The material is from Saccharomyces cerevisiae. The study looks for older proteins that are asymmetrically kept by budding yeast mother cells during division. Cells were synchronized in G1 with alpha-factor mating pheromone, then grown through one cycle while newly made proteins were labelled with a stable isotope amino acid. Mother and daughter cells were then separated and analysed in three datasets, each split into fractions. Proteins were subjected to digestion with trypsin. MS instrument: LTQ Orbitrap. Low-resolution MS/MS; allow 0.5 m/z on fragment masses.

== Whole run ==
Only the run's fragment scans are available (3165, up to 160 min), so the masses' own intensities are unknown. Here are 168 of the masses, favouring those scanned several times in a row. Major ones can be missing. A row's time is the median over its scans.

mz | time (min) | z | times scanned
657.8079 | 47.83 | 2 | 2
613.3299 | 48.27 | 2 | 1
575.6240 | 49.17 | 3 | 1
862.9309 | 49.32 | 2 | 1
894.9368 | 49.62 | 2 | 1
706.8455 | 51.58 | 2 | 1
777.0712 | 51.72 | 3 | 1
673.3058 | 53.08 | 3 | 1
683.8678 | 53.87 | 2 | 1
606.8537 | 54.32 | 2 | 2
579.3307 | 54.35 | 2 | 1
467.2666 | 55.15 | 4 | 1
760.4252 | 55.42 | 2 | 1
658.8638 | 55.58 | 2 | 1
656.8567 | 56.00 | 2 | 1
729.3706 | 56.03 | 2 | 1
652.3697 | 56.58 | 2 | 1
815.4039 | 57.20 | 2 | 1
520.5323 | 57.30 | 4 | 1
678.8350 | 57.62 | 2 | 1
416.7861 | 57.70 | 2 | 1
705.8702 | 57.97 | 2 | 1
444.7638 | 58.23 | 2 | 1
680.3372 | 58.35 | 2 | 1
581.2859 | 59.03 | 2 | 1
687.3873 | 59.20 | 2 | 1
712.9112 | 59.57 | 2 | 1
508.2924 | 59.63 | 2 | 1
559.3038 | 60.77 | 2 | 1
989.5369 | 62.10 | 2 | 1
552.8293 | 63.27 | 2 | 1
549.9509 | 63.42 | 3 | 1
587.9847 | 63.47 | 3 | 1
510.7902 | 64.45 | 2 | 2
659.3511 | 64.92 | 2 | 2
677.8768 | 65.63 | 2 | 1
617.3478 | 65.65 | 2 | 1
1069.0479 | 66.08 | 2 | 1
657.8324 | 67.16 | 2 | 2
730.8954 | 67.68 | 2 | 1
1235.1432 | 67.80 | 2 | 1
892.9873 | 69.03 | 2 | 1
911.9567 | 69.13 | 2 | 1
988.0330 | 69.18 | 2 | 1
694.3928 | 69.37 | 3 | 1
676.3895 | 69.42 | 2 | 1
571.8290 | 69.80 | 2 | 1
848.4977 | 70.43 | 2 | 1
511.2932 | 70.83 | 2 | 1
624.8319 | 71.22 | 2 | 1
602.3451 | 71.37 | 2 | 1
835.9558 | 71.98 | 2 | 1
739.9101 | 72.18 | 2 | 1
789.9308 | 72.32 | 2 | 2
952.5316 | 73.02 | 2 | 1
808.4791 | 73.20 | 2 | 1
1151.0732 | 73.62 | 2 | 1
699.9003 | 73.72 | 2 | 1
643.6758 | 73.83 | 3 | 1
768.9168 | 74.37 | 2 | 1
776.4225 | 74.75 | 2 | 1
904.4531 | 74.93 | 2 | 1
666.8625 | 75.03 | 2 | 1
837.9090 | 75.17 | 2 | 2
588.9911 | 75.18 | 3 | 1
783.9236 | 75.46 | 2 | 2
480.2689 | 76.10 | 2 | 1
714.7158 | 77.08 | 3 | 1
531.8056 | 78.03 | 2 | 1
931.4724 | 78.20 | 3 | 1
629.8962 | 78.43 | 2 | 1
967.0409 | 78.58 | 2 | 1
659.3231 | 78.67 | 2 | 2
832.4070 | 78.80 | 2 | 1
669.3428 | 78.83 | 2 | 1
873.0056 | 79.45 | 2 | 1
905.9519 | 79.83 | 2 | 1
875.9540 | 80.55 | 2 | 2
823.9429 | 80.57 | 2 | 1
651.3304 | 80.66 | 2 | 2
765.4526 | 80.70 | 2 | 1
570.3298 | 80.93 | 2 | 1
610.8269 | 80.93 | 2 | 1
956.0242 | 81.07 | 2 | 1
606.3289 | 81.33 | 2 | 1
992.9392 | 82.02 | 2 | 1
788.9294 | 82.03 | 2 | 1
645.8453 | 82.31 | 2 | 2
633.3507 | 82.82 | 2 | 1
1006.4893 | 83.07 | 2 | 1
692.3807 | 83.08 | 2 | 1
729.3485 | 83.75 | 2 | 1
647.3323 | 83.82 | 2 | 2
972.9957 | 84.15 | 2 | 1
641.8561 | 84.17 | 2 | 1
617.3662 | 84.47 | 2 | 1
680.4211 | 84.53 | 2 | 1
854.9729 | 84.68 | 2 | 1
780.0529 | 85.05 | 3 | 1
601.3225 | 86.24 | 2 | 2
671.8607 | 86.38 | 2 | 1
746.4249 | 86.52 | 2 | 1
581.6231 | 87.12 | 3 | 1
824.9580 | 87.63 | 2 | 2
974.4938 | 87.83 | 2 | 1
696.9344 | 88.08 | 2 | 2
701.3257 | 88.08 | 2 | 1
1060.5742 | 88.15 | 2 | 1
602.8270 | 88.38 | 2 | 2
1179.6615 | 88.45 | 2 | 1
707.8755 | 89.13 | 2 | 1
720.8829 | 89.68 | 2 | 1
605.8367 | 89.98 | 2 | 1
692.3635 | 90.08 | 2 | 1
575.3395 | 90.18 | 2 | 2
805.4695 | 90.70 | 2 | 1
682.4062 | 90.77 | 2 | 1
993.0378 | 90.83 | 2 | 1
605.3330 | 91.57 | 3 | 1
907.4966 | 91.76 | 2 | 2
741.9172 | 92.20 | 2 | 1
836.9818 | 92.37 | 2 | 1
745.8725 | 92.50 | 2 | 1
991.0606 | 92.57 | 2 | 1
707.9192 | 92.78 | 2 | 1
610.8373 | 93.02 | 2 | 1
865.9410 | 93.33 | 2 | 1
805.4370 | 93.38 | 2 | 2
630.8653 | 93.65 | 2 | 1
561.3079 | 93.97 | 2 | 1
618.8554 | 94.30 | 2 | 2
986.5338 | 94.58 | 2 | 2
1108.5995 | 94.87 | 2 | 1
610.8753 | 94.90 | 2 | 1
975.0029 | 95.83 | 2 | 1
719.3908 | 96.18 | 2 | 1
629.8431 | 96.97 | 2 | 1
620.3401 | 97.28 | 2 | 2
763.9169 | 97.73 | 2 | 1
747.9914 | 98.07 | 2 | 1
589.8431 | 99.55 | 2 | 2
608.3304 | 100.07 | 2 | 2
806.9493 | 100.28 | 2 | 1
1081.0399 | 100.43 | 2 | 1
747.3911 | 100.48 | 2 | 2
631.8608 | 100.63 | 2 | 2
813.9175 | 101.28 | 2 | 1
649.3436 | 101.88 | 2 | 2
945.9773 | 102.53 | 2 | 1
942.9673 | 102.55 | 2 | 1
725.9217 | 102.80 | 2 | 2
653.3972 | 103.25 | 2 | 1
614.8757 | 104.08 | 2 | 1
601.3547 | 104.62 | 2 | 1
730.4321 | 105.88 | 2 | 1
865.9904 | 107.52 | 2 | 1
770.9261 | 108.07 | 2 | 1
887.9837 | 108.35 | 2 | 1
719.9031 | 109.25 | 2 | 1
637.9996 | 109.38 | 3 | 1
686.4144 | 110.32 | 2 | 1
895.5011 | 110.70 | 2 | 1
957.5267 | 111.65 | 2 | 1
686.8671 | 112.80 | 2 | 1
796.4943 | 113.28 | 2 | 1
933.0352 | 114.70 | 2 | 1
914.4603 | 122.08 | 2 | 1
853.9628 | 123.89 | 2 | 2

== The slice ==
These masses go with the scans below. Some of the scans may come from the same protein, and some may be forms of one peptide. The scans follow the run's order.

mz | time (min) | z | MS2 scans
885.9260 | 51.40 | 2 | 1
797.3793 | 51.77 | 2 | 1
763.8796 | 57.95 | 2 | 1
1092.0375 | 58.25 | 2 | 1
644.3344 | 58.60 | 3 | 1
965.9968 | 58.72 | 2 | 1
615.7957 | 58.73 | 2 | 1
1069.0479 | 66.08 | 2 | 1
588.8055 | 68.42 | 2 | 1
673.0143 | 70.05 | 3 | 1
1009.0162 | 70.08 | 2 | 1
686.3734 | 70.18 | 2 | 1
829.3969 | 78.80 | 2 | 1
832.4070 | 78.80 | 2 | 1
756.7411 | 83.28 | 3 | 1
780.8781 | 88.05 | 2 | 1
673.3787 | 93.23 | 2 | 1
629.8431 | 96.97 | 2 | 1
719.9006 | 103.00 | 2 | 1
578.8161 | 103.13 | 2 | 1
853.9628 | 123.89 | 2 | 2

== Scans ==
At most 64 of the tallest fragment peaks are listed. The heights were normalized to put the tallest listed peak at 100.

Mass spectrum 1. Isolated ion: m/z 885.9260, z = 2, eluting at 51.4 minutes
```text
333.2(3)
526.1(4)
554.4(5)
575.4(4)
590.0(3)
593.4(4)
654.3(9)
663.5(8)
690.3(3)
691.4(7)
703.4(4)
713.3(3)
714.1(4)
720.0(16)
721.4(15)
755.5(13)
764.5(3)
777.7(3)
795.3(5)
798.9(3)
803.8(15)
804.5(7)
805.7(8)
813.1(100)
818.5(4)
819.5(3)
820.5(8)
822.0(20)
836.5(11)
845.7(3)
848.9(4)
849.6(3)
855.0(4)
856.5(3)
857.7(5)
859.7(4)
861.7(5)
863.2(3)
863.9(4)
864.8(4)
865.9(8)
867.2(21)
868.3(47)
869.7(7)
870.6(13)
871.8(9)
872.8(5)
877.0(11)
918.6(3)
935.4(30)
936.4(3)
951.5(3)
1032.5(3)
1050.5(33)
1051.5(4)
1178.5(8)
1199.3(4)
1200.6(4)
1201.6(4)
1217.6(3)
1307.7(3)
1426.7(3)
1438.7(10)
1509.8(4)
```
Suggested sequence: RSYFHEDDKFIADK
P(correct): 0.99
Fragment matches: {"333.2": "y3", "554.4": "b4", "593.4": "y5", "654.3": "b10-H2O^2+", "691.4": "b5", "703.4": "y6-H2O", "720.0": "b11^2+", "721.4": "y6", "755.5": "b12^2+ or y12-H2O^2+", "764.5": "y12^2+", "813.1": "b13^2+", "818.5": "y7-H2O", "820.5": "b6", "836.5": "y7", "877.0": "precursor-H2O^2+", "935.4": "b7", "936.4": "b7 isotope", "951.5": "y8", "1032.5": "b8-H2O", "1050.5": "b8", "1051.5": "b8 isotope", "1178.5": "b9", "1200.6": "y10-NH3", "1201.6": "y10-NH3 isotope", "1217.6": "y10", "1307.7": "b10-H2O", "1438.7": "b11"}

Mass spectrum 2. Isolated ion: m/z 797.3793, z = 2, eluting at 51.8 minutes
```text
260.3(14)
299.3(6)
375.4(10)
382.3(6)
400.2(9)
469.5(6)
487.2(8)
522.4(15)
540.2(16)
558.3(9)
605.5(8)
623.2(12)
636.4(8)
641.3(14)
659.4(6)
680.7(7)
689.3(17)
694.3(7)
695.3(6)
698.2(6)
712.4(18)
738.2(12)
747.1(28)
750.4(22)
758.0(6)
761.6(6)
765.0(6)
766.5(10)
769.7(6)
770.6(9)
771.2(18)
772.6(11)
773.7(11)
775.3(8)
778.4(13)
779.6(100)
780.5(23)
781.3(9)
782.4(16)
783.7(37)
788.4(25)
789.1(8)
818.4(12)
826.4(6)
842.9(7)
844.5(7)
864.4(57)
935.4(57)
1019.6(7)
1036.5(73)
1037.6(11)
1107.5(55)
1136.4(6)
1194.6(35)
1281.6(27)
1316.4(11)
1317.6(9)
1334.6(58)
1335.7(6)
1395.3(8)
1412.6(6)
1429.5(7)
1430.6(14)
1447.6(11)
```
Suggested sequence: TPNSSATANNNFDIK
P(correct): 0.99
Fragment matches: {"260.3": "y2", "375.4": "y3", "382.3": "b4-H2O", "400.2": "b4", "487.2": "b5", "522.4": "y4", "540.2": "b6-H2O", "558.3": "b6", "636.4": "y5", "641.3": "b7-H2O or y12^2+", "659.4": "b7", "689.3": "y13-H2O^2+", "698.2": "y13^2+", "712.4": "b8-H2O", "747.1": "y14^2+", "750.4": "y6", "788.4": "precursor-H2O^2+", "826.4": "b9-H2O", "844.5": "b9", "864.4": "y7", "935.4": "y8", "1019.6": "y9-NH3", "1036.5": "y9", "1037.6": "y9 isotope", "1107.5": "y10", "1194.6": "y11", "1281.6": "y12", "1334.6": "b13", "1335.7": "b13 isotope", "1430.6": "b14-NH3", "1447.6": "b14"}

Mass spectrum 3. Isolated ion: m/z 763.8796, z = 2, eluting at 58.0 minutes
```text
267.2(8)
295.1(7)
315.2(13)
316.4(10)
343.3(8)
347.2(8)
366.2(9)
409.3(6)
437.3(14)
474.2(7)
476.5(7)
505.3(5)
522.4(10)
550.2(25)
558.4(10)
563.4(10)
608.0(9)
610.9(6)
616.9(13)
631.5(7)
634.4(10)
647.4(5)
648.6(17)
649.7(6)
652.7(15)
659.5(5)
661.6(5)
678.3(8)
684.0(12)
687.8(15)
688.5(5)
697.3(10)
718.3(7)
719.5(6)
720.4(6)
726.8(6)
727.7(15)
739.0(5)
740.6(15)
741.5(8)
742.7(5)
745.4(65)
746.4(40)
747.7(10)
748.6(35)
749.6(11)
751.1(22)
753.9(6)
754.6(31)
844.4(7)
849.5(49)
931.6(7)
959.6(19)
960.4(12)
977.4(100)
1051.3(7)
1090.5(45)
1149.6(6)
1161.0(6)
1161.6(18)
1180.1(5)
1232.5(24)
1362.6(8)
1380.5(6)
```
Suggested sequence: YMAAIQTNASESIK
P(correct): 0.99
Fragment matches: {"267.2": "a2", "295.1": "b2", "347.2": "y3", "366.2": "b3", "409.3": "a4", "437.3": "b4", "476.5": "y4", "522.4": "a5", "550.2": "b5", "563.4": "y5", "608.0": "y12-H2O^2+", "616.9": "y12^2+", "634.4": "y6", "678.3": "b6", "748.6": "y7", "749.6": "y7 isotope", "754.6": "precursor-H2O^2+", "849.5": "y8", "959.6": "y9-H2O", "960.4": "y9-H2O isotope", "977.4": "y9", "1051.3": "b10", "1090.5": "y10", "1161.6": "y11", "1232.5": "y12", "1362.6": "b13-H2O", "1380.5": "b13"}

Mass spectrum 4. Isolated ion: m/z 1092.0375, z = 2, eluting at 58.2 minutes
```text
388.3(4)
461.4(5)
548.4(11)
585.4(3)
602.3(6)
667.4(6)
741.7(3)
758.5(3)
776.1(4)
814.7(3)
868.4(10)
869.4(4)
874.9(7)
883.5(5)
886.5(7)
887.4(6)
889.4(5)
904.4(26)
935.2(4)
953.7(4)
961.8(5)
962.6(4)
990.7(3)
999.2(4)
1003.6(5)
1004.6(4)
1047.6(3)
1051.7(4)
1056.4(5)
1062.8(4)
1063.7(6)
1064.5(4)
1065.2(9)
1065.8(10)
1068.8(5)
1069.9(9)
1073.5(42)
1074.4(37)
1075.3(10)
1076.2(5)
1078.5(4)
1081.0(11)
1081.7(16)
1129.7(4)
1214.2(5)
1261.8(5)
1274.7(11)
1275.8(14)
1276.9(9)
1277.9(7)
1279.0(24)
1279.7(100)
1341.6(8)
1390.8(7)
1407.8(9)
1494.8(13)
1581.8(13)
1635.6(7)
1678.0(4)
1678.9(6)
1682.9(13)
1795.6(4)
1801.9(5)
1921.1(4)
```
Suggested sequence: MQQITSSQPTPTSELSSAQR(+6.02)
P(correct): 0.99
Fragment matches: {"388.3": "b3", "585.4": "b5-NH3", "602.3": "b5", "667.4": "y6", "758.5": "b7-H2O", "883.5": "y8", "886.5": "b8-H2O", "904.4": "b8", "1063.7": "y10-H2O", "1081.7": "y10", "1261.8": "y12-H2O", "1279.7": "y12", "1390.8": "y13-NH3", "1407.8": "y13", "1494.8": "y14", "1581.8": "y15", "1682.9": "y16"}

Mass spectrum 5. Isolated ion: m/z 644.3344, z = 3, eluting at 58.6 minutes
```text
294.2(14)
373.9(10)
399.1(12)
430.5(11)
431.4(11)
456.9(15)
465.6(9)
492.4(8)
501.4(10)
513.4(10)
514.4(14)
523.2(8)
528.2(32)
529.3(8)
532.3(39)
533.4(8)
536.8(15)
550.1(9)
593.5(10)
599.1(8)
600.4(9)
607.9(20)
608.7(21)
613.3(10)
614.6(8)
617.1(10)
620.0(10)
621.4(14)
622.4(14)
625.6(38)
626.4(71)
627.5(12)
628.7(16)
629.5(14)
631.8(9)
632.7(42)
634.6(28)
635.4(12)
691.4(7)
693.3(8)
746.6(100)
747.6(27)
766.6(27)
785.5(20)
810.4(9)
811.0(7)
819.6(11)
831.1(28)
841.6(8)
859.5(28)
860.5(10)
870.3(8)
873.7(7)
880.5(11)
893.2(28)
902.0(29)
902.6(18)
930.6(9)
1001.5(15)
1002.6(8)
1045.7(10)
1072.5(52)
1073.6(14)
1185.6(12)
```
Suggested sequence: KGNVEEQTDALTITHFK
P(correct): 0.99
Fragment matches: {"294.2": "y2", "373.9": "y6^2+", "430.5": "y7^2+", "431.4": "y3", "456.9": "y8-H2O^2+", "492.4": "b9-H2O^2+", "501.4": "b9^2+", "523.2": "y9^2+", "532.3": "y4", "533.4": "y4 isotope", "536.8": "b10^2+", "593.5": "b11^2+", "691.4": "b13-H2O^2+", "693.3": "y12-H2O^2+", "746.6": "y6", "747.6": "y6 isotope", "785.5": "b7", "819.6": "b15^2+", "841.6": "y7-H2O", "859.5": "y7", "860.5": "y7 isotope", "873.7": "y15^2+", "893.2": "b16^2+ or y16-H2O^2+", "902.0": "y16^2+", "930.6": "y8", "1001.5": "b9", "1002.6": "b9 isotope", "1045.7": "y9", "1072.5": "b10", "1073.6": "b10 isotope", "1185.6": "b11"}

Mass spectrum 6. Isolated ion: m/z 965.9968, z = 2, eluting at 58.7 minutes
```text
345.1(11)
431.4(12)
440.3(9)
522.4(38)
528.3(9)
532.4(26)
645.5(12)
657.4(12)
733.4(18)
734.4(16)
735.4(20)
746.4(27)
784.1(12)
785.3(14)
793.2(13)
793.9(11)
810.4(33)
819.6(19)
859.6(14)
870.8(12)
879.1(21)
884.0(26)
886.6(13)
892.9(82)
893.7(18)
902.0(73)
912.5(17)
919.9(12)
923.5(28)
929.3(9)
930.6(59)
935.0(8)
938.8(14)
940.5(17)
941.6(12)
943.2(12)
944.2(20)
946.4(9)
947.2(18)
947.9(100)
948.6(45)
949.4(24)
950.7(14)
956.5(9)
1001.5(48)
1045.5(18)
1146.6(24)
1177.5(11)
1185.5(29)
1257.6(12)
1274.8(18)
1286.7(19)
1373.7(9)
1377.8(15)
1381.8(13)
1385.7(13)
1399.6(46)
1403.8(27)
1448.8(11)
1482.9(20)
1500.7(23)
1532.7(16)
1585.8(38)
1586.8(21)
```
The same neutral mass as scan 5, in a different charge state and at about the same time. The peaks in common include that scan's b15^2+, y3, y4, y6, y7, y8, y9 and y16^2+.
Suggested sequence: KGNVEEQTDALTITHFK
P(correct): 0.99
Fragment matches: {"431.4": "y3", "528.3": "b5", "532.4": "y4", "645.5": "y5", "657.4": "b6", "746.4": "y6", "785.3": "b7", "819.6": "b15^2+", "859.6": "y7", "886.6": "b8", "892.9": "b16^2+ or y16-H2O^2+", "902.0": "y16^2+", "912.5": "y8-H2O", "930.6": "y8", "1001.5": "b9", "1045.5": "y9", "1146.6": "y10", "1185.5": "b11", "1257.6": "y11-NH3", "1274.8": "y11", "1286.7": "b12", "1381.8": "b13-H2O", "1385.7": "y12-H2O", "1399.6": "b13", "1403.8": "y12", "1482.9": "b14-H2O", "1500.7": "b14", "1532.7": "y13"}

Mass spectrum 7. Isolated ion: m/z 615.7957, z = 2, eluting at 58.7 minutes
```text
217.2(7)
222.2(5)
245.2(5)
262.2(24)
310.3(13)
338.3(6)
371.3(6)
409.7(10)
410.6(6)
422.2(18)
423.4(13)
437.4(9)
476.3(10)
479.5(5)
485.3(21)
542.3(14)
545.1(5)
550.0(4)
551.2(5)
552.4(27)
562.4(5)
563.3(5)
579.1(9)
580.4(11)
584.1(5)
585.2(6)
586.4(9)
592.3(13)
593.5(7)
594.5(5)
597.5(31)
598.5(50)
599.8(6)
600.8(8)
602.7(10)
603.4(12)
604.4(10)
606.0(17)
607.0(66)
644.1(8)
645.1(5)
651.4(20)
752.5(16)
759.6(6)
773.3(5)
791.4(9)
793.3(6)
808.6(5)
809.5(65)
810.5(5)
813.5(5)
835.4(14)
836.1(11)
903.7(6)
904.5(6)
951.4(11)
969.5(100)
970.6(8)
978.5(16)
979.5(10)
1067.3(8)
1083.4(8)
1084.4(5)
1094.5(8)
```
Suggested sequence: FNC(+57.02)GTVEIYK
P(correct): 0.99
Fragment matches: {"245.2": "b2-NH3", "262.2": "b2", "310.3": "y2", "422.2": "b3", "476.3": "y8-H2O^2+", "485.3": "y8^2+", "542.3": "y9^2+", "552.4": "y4", "562.4": "b5-H2O", "580.4": "b5", "607.0": "precursor-H2O^2+", "651.4": "y5", "752.5": "y6", "791.4": "b7-NH3", "809.5": "y7", "810.5": "y7 isotope", "904.5": "b8-NH3", "951.4": "y8-H2O", "969.5": "y8", "970.6": "y8 isotope"}

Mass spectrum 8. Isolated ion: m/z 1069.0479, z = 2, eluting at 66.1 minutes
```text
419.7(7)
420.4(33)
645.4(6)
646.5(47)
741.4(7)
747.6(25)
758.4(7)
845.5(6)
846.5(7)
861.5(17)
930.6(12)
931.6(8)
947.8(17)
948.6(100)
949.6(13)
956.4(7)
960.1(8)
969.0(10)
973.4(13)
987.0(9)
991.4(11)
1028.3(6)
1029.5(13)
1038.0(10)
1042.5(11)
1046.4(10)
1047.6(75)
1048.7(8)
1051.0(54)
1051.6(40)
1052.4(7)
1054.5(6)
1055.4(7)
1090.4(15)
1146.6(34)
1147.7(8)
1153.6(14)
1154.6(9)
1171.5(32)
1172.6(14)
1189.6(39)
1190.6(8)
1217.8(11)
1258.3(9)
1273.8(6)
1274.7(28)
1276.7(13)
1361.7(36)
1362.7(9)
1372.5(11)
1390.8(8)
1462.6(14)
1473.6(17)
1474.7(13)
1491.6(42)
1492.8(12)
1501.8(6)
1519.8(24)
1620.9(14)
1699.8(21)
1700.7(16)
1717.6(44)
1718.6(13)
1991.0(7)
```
Suggested sequence: SIMNATGTSGAVVSNTPEPGLK(+6.02)
P(correct): 0.99
Fragment matches: {"420.4": "y4", "646.5": "y6", "747.6": "y7", "758.4": "b8-H2O", "845.5": "b9-H2O", "861.5": "y8", "930.6": "y9-H2O", "931.6": "y9-H2O isotope", "948.6": "y9", "949.6": "y9 isotope", "960.1": "y20-H2O^2+", "969.0": "y20^2+", "973.4": "b11-H2O", "991.4": "b11", "1029.5": "y10-H2O", "1047.6": "y10", "1048.7": "y10 isotope", "1090.4": "b12", "1146.6": "y11", "1147.7": "y11 isotope", "1171.5": "b13-H2O", "1189.6": "b13", "1190.6": "b13 isotope", "1217.8": "y12", "1274.7": "y13", "1276.7": "b14", "1361.7": "y14", "1362.7": "y14 isotope", "1372.5": "b15-H2O", "1390.8": "b15", "1462.6": "y15", "1473.6": "b16-H2O", "1491.6": "b16", "1501.8": "y16-H2O", "1519.8": "y16", "1620.9": "y17", "1699.8": "b18-H2O", "1700.7": "b18-H2O isotope", "1717.6": "b18", "1718.6": "b18 isotope"}

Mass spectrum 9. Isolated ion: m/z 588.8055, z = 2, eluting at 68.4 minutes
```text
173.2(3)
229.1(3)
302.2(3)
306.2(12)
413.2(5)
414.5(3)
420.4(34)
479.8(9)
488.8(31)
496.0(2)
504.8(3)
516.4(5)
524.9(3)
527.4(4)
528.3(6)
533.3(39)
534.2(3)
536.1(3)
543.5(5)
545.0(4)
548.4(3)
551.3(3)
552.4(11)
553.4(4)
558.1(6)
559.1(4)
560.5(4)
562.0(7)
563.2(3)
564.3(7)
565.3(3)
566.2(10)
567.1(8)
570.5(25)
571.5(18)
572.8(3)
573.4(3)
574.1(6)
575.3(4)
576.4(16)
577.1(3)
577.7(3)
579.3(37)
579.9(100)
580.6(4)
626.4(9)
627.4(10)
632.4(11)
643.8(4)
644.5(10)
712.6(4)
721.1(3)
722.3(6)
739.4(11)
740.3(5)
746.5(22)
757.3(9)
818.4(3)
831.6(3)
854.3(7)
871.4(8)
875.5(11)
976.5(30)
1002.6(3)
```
Suggested sequence: SLTENVLNMR
P(correct): 0.99
Fragment matches: {"173.2": "a2", "302.2": "b3", "306.2": "y2", "413.2": "b4-H2O", "420.4": "y3", "479.8": "y8-H2O^2+", "488.8": "y8^2+", "528.3": "b5-NH3", "533.3": "y4", "534.2": "y4 isotope", "579.9": "precursor-H2O^2+", "626.4": "b6-H2O", "627.4": "b6-NH3", "632.4": "y5", "644.5": "b6", "739.4": "b7-H2O", "740.3": "b7-H2O isotope", "746.5": "y6", "757.3": "b7", "875.5": "y7", "976.5": "y8", "1002.6": "b9"}

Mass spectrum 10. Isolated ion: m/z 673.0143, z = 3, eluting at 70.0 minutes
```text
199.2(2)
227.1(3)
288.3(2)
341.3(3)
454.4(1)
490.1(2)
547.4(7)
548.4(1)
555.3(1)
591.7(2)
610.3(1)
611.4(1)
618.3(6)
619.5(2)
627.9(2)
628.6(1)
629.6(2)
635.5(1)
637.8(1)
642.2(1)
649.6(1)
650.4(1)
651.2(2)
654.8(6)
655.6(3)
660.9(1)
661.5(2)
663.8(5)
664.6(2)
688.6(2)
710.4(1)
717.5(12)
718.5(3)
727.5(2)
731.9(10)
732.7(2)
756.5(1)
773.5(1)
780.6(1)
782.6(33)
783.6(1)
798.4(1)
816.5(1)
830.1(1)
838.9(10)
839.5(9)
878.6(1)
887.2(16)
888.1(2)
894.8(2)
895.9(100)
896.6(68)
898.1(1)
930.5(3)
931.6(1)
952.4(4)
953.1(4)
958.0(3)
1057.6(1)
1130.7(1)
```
Suggested sequence: IINLTSTEVTMSNDTIHK
P(correct): 0.99
Fragment matches: {"227.1": "b2", "341.3": "b3", "688.6": "y12^2+", "727.5": "y6", "731.9": "y13^2+", "782.6": "y14^2+", "838.9": "y15^2+", "887.2": "y16-H2O^2+", "895.9": "y16^2+", "952.4": "y17^2+"}

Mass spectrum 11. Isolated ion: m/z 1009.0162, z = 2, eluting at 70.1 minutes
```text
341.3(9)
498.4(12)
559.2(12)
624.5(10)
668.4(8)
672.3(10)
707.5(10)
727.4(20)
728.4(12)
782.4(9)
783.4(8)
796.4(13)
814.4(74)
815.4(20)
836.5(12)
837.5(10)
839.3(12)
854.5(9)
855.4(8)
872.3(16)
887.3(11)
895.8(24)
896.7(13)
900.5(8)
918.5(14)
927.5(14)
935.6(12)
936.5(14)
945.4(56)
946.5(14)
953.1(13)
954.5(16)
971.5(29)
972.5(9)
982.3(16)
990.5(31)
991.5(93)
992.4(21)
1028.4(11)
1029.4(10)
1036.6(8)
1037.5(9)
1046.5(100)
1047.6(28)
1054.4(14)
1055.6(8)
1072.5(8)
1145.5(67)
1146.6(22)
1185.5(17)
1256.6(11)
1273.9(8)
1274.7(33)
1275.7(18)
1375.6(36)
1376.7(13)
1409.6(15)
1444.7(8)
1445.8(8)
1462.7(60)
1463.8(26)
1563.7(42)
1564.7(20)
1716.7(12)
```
The same neutral mass as scan 10, in a different charge state and at about the same time. The peaks in common include that scan's b3, y6, y14^2+ and y16^2+.
Suggested sequence: IINLTSTEVTMSNDTIHK
P(correct): 0.99
Fragment matches: {"341.3": "b3", "498.4": "y4", "624.5": "b6-H2O", "727.4": "y6", "782.4": "y14^2+", "796.4": "y7-H2O", "814.4": "y7", "815.4": "y7 isotope", "854.5": "b8-H2O", "895.8": "y16^2+", "927.5": "y8-H2O", "945.4": "y8", "946.5": "y8 isotope", "954.5": "b9-NH3", "971.5": "b9", "972.5": "b9 isotope", "1046.5": "y9", "1047.6": "y9 isotope", "1072.5": "b10", "1145.5": "y10", "1146.6": "y10 isotope", "1256.6": "y11-H2O", "1274.7": "y11", "1275.7": "y11 isotope", "1375.6": "y12", "1376.7": "y12 isotope", "1444.7": "y13-H2O", "1445.8": "y13-H2O isotope", "1462.7": "y13", "1463.8": "y13 isotope", "1563.7": "y14", "1564.7": "y14 isotope"}

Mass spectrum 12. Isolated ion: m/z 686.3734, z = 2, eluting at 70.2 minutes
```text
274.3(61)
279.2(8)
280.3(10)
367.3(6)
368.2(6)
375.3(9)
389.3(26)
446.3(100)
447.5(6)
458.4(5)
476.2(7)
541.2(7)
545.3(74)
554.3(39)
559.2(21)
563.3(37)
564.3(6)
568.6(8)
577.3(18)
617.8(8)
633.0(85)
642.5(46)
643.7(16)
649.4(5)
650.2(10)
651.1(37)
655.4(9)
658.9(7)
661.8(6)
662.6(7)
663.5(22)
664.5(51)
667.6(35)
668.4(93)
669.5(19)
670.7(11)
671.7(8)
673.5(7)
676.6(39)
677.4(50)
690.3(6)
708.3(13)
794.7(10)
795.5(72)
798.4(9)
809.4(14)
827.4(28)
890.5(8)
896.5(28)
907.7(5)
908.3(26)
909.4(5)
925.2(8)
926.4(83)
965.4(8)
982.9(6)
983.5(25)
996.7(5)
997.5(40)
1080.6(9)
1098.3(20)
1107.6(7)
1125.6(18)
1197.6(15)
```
Suggested sequence: FVQTTMLVGDVR(+6.02)
P(correct): 0.99
Fragment matches: {"280.3": "y2", "375.3": "b3", "389.3": "y7-H2O^2+", "458.4": "b4-H2O", "476.2": "b4", "559.2": "b5-H2O", "563.3": "y10^2+", "577.3": "b5", "664.5": "y6", "677.4": "precursor-H2O^2+", "690.3": "b6-H2O", "708.3": "b6", "795.5": "y7", "896.5": "y8", "997.5": "y9", "1107.6": "y10-H2O", "1125.6": "y10"}

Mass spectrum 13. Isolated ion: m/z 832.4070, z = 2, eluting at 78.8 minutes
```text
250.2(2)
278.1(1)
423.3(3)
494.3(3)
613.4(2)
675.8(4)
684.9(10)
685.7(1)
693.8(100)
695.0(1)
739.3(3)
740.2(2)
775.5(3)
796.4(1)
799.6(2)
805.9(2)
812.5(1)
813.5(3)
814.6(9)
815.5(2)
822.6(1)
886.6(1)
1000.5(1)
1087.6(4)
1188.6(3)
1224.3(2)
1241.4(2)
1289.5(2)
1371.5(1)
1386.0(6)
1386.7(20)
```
Suggested sequence: NYPTTSNSWLAFEK(+6.02)
P(correct): 0.99
Fragment matches: {"250.2": "a2", "278.1": "b2", "613.4": "y5", "684.9": "y12-H2O^2+", "693.8": "y12^2+", "775.5": "y13^2+", "1087.6": "y9", "1188.6": "y10", "1386.7": "y12"}

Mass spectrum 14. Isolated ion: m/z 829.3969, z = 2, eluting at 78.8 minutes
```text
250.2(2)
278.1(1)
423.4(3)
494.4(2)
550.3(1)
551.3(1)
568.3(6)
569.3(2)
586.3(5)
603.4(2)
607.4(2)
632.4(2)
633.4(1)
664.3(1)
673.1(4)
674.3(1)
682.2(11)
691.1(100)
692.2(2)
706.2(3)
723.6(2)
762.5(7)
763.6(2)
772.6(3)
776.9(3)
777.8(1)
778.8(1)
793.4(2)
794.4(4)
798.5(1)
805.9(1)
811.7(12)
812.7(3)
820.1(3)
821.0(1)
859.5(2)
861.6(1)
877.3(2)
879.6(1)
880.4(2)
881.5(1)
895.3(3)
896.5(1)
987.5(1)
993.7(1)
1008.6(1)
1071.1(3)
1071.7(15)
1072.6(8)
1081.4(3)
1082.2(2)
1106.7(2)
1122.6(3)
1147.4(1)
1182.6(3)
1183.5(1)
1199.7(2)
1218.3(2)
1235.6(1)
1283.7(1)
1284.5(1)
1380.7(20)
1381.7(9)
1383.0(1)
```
Against scan 13, this peptide measures about 6.02 Da lighter. Moved by the same mass, divided by the ion's charge: scan 13's y9 to 1081.4, y10 to 1182.6, y12 to 1380.7, y12^2+ to 691.1, y13^2+ to 772.6.
Suggested sequence: NYPTTSNSWLAFEK
P(correct): 0.99
Fragment matches: {"250.2": "a2", "423.4": "y3", "494.4": "y4", "682.2": "y12-H2O^2+", "691.1": "y12^2+", "772.6": "y13^2+", "793.4": "y6", "1081.4": "y9", "1182.6": "y10", "1183.5": "y10 isotope", "1380.7": "y12", "1381.7": "y12 isotope"}

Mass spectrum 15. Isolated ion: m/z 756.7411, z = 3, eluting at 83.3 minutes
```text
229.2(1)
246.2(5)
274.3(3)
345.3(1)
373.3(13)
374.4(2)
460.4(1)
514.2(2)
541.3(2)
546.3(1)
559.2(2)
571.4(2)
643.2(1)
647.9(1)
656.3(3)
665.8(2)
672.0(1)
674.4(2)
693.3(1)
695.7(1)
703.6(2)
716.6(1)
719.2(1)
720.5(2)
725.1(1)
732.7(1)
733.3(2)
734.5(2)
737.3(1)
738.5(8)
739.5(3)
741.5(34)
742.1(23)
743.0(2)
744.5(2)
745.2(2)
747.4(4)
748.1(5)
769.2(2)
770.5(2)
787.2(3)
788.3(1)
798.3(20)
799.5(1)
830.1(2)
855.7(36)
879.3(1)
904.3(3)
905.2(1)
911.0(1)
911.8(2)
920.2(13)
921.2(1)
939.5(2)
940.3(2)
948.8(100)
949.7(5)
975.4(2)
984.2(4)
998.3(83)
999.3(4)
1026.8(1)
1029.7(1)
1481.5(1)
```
Suggested sequence: C(+57.02)LVGEDIPLNQGC(+57.02)LKPLTIK
P(correct): 0.90
Fragment matches: {"246.2": "a2", "274.3": "b2", "373.3": "b3", "374.4": "b3 isotope", "541.3": "b5-H2O", "656.3": "b6-H2O", "674.4": "b6", "741.5": "y13^2+", "787.2": "b7", "788.3": "b7 isotope", "798.3": "y14^2+", "855.7": "y15^2+", "920.2": "y16^2+", "948.8": "y17^2+", "998.3": "y18^2+"}

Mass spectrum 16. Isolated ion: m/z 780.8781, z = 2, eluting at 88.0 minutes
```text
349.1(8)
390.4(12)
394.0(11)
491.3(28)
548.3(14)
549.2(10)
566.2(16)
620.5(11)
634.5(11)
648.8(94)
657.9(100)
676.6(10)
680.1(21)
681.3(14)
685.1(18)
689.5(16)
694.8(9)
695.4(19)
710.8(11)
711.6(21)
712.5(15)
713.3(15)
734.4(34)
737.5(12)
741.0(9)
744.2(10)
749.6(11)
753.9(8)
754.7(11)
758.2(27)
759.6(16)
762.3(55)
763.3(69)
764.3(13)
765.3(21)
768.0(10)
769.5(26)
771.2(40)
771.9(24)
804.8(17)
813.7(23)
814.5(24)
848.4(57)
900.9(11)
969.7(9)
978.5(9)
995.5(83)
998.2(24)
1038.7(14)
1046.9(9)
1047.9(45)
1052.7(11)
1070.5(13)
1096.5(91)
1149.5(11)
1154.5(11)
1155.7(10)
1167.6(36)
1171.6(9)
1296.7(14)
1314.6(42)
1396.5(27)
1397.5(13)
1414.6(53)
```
Suggested sequence: FVFATFNNETGWK
P(correct): 0.99
Fragment matches: {"491.3": "y4", "548.3": "b5-H2O", "566.2": "b5", "657.9": "y11^2+", "695.4": "b6-H2O", "713.3": "b6", "734.4": "y6", "771.9": "precursor-H2O^2+", "848.4": "y7", "995.5": "y8", "1070.5": "b9", "1096.5": "y9", "1154.5": "b10-NH3", "1155.7": "b10-NH3 isotope", "1167.6": "y10", "1171.6": "b10", "1314.6": "y11", "1414.6": "b12"}

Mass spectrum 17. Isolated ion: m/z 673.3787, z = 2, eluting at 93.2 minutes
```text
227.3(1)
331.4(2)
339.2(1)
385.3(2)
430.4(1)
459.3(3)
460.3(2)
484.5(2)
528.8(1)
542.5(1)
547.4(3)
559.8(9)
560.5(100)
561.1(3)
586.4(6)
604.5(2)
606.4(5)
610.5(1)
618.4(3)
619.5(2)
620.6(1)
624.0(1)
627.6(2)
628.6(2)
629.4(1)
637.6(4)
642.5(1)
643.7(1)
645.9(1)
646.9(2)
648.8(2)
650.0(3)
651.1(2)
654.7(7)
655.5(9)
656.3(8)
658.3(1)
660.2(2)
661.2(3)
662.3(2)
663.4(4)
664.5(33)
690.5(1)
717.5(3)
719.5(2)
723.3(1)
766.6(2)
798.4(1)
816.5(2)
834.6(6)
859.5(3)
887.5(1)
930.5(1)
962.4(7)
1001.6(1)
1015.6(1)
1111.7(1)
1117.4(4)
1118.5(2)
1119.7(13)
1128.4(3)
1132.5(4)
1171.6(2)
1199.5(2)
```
Suggested sequence: VNGLQDIFQIAK
P(correct): 0.99
Fragment matches: {"459.3": "y4", "606.4": "y5", "664.5": "precursor-H2O^2+", "834.6": "y7", "859.5": "a8", "962.4": "y8", "1128.4": "b10", "1132.5": "y10", "1199.5": "b11"}

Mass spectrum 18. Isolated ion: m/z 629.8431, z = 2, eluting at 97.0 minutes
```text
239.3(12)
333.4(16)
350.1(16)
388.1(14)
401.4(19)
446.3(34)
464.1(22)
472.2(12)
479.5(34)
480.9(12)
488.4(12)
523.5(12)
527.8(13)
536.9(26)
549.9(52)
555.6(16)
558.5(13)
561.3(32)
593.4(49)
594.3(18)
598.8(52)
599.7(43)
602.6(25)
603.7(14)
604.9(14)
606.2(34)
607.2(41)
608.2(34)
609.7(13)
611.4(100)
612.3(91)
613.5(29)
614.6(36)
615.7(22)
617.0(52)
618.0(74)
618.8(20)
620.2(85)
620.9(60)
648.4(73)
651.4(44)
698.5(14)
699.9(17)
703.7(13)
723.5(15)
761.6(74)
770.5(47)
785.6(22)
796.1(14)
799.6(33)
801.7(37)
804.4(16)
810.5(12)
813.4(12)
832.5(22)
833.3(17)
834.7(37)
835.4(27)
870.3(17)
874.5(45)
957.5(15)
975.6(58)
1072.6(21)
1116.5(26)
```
Suggested sequence: WPTLLSDLASR
P(correct): 0.99
Fragment matches: {"446.3": "y4", "488.4": "y9^2+", "536.9": "y10^2+", "561.3": "y5", "593.4": "b5-H2O", "594.3": "b5-H2O isotope", "611.4": "b5", "620.9": "precursor-H2O^2+", "648.4": "y6", "698.5": "b6", "761.6": "y7", "813.4": "b7", "874.5": "y8", "957.5": "y9-H2O", "975.6": "y9", "1072.6": "y10"}

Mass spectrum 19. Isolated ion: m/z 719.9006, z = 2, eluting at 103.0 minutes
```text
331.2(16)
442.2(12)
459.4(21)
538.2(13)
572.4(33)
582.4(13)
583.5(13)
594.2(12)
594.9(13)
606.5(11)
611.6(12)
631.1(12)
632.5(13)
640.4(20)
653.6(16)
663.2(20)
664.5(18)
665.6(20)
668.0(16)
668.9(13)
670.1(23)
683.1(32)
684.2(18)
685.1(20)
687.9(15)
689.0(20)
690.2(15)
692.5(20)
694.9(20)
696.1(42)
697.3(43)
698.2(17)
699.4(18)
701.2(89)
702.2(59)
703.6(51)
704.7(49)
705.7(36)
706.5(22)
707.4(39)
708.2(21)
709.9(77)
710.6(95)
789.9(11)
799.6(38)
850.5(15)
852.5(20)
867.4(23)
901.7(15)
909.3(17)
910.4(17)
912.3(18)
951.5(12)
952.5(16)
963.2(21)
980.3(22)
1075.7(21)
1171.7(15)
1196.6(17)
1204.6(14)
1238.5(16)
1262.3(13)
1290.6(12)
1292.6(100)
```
Suggested sequence: SFEYLNIIQLAK
P(correct): 0.99
Fragment matches: {"331.2": "y3", "442.2": "y4-NH3", "459.4": "y4", "572.4": "y5", "640.4": "b5", "710.6": "precursor-H2O^2+", "799.6": "y7", "867.4": "b7", "1075.7": "y9", "1204.6": "y10 or b10-NH3", "1292.6": "b11"}

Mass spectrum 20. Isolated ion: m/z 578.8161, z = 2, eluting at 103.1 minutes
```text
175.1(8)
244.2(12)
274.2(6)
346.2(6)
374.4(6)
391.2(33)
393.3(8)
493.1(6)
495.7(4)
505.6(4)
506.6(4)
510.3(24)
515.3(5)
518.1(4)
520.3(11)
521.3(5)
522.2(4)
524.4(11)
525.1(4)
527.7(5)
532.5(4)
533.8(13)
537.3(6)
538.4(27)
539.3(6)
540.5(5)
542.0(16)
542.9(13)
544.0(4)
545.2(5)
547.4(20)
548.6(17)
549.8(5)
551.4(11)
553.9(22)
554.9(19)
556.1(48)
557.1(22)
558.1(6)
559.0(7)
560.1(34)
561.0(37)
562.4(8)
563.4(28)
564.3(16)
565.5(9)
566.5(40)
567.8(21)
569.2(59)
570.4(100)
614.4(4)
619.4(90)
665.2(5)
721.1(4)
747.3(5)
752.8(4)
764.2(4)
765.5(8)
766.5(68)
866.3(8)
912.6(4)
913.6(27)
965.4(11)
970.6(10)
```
Suggested sequence: WGFFPELVR(+6.02)
P(correct): 0.99
Fragment matches: {"244.2": "b2", "391.2": "b3", "393.3": "y3", "510.3": "a4", "520.3": "b4-H2O", "538.4": "b4", "539.3": "b4 isotope", "619.4": "y5", "766.5": "y6", "913.6": "y7", "970.6": "y8"}

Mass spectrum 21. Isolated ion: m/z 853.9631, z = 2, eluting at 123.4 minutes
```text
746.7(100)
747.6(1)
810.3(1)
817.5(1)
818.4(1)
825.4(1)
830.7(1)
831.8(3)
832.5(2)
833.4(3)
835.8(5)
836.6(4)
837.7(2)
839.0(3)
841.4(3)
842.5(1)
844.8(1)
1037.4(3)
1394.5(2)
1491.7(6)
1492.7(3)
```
Suggested sequence: SQPPFLTEMALVVFK
P(correct): 0.90
Fragment matches: {"746.7": "y13^2+", "1037.4": "y9", "1491.7": "y13", "1492.7": "y13 isotope"}

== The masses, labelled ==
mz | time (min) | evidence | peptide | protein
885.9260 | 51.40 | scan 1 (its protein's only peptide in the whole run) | RSYFHEDDKFIADK | TPI1 (rests on one peptide)
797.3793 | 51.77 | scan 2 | TPNSSATANNNFDIK | PRS5
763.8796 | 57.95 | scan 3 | YMAAIQTNASESIK | OXP1
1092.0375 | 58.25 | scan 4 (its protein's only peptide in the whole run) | MQQITSSQPTPTSELSSAQR(+6.02) | SYG1 (rests on one peptide)
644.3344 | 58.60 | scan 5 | KGNVEEQTDALTITHFK | RVS167
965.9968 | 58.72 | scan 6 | KGNVEEQTDALTITHFK | RVS167
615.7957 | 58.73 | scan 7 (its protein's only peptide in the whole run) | FNC(+57.02)GTVEIYK | PNG1 (rests on one peptide)
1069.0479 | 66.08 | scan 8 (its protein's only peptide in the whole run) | SIMNATGTSGAVVSNTPEPGLK(+6.02) | SIS2 (rests on one peptide)
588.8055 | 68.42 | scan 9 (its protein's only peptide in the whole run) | SLTENVLNMR | BET4 (rests on one peptide)
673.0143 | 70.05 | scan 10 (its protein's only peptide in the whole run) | IINLTSTEVTMSNDTIHK | KAP104 (rests on one peptide)
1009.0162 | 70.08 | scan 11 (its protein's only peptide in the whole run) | IINLTSTEVTMSNDTIHK | KAP104 (rests on one peptide)
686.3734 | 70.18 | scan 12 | FVQTTMLVGDVR(+6.02) | PRS5
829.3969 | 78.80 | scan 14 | NYPTTSNSWLAFEK | MDN1
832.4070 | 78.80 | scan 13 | NYPTTSNSWLAFEK(+6.02) | MDN1
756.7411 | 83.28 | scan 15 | C(+57.02)LVGEDIPLNQGC(+57.02)LKPLTIK | OXP1
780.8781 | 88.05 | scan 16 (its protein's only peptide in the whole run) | FVFATFNNETGWK | HNM1 (rests on one peptide)
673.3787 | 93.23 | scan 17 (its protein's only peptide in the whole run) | VNGLQDIFQIAK | THI20 (rests on one peptide)
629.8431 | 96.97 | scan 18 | WPTLLSDLASR | CSE1
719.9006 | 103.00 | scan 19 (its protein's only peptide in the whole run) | SFEYLNIIQLAK | APL3 (rests on one peptide)
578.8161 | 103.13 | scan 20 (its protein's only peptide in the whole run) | WGFFPELVR(+6.02) | YDC1 (rests on one peptide)
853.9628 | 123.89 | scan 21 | SQPPFLTEMALVVFK | NTH1

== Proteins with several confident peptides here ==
- Scans 2 and 12: 2 peptides of Ribose-phosphate pyrophosphokinase 5 (PRS5, Q12265). These scans cover residues 165-179 and 378-389 of its 496 residues.
- Scans 3 and 15: 2 peptides of 5-oxoprolinase (OXP1, P28273). These scans cover residues 965-978 and 1050-1069 of its 1286 residues.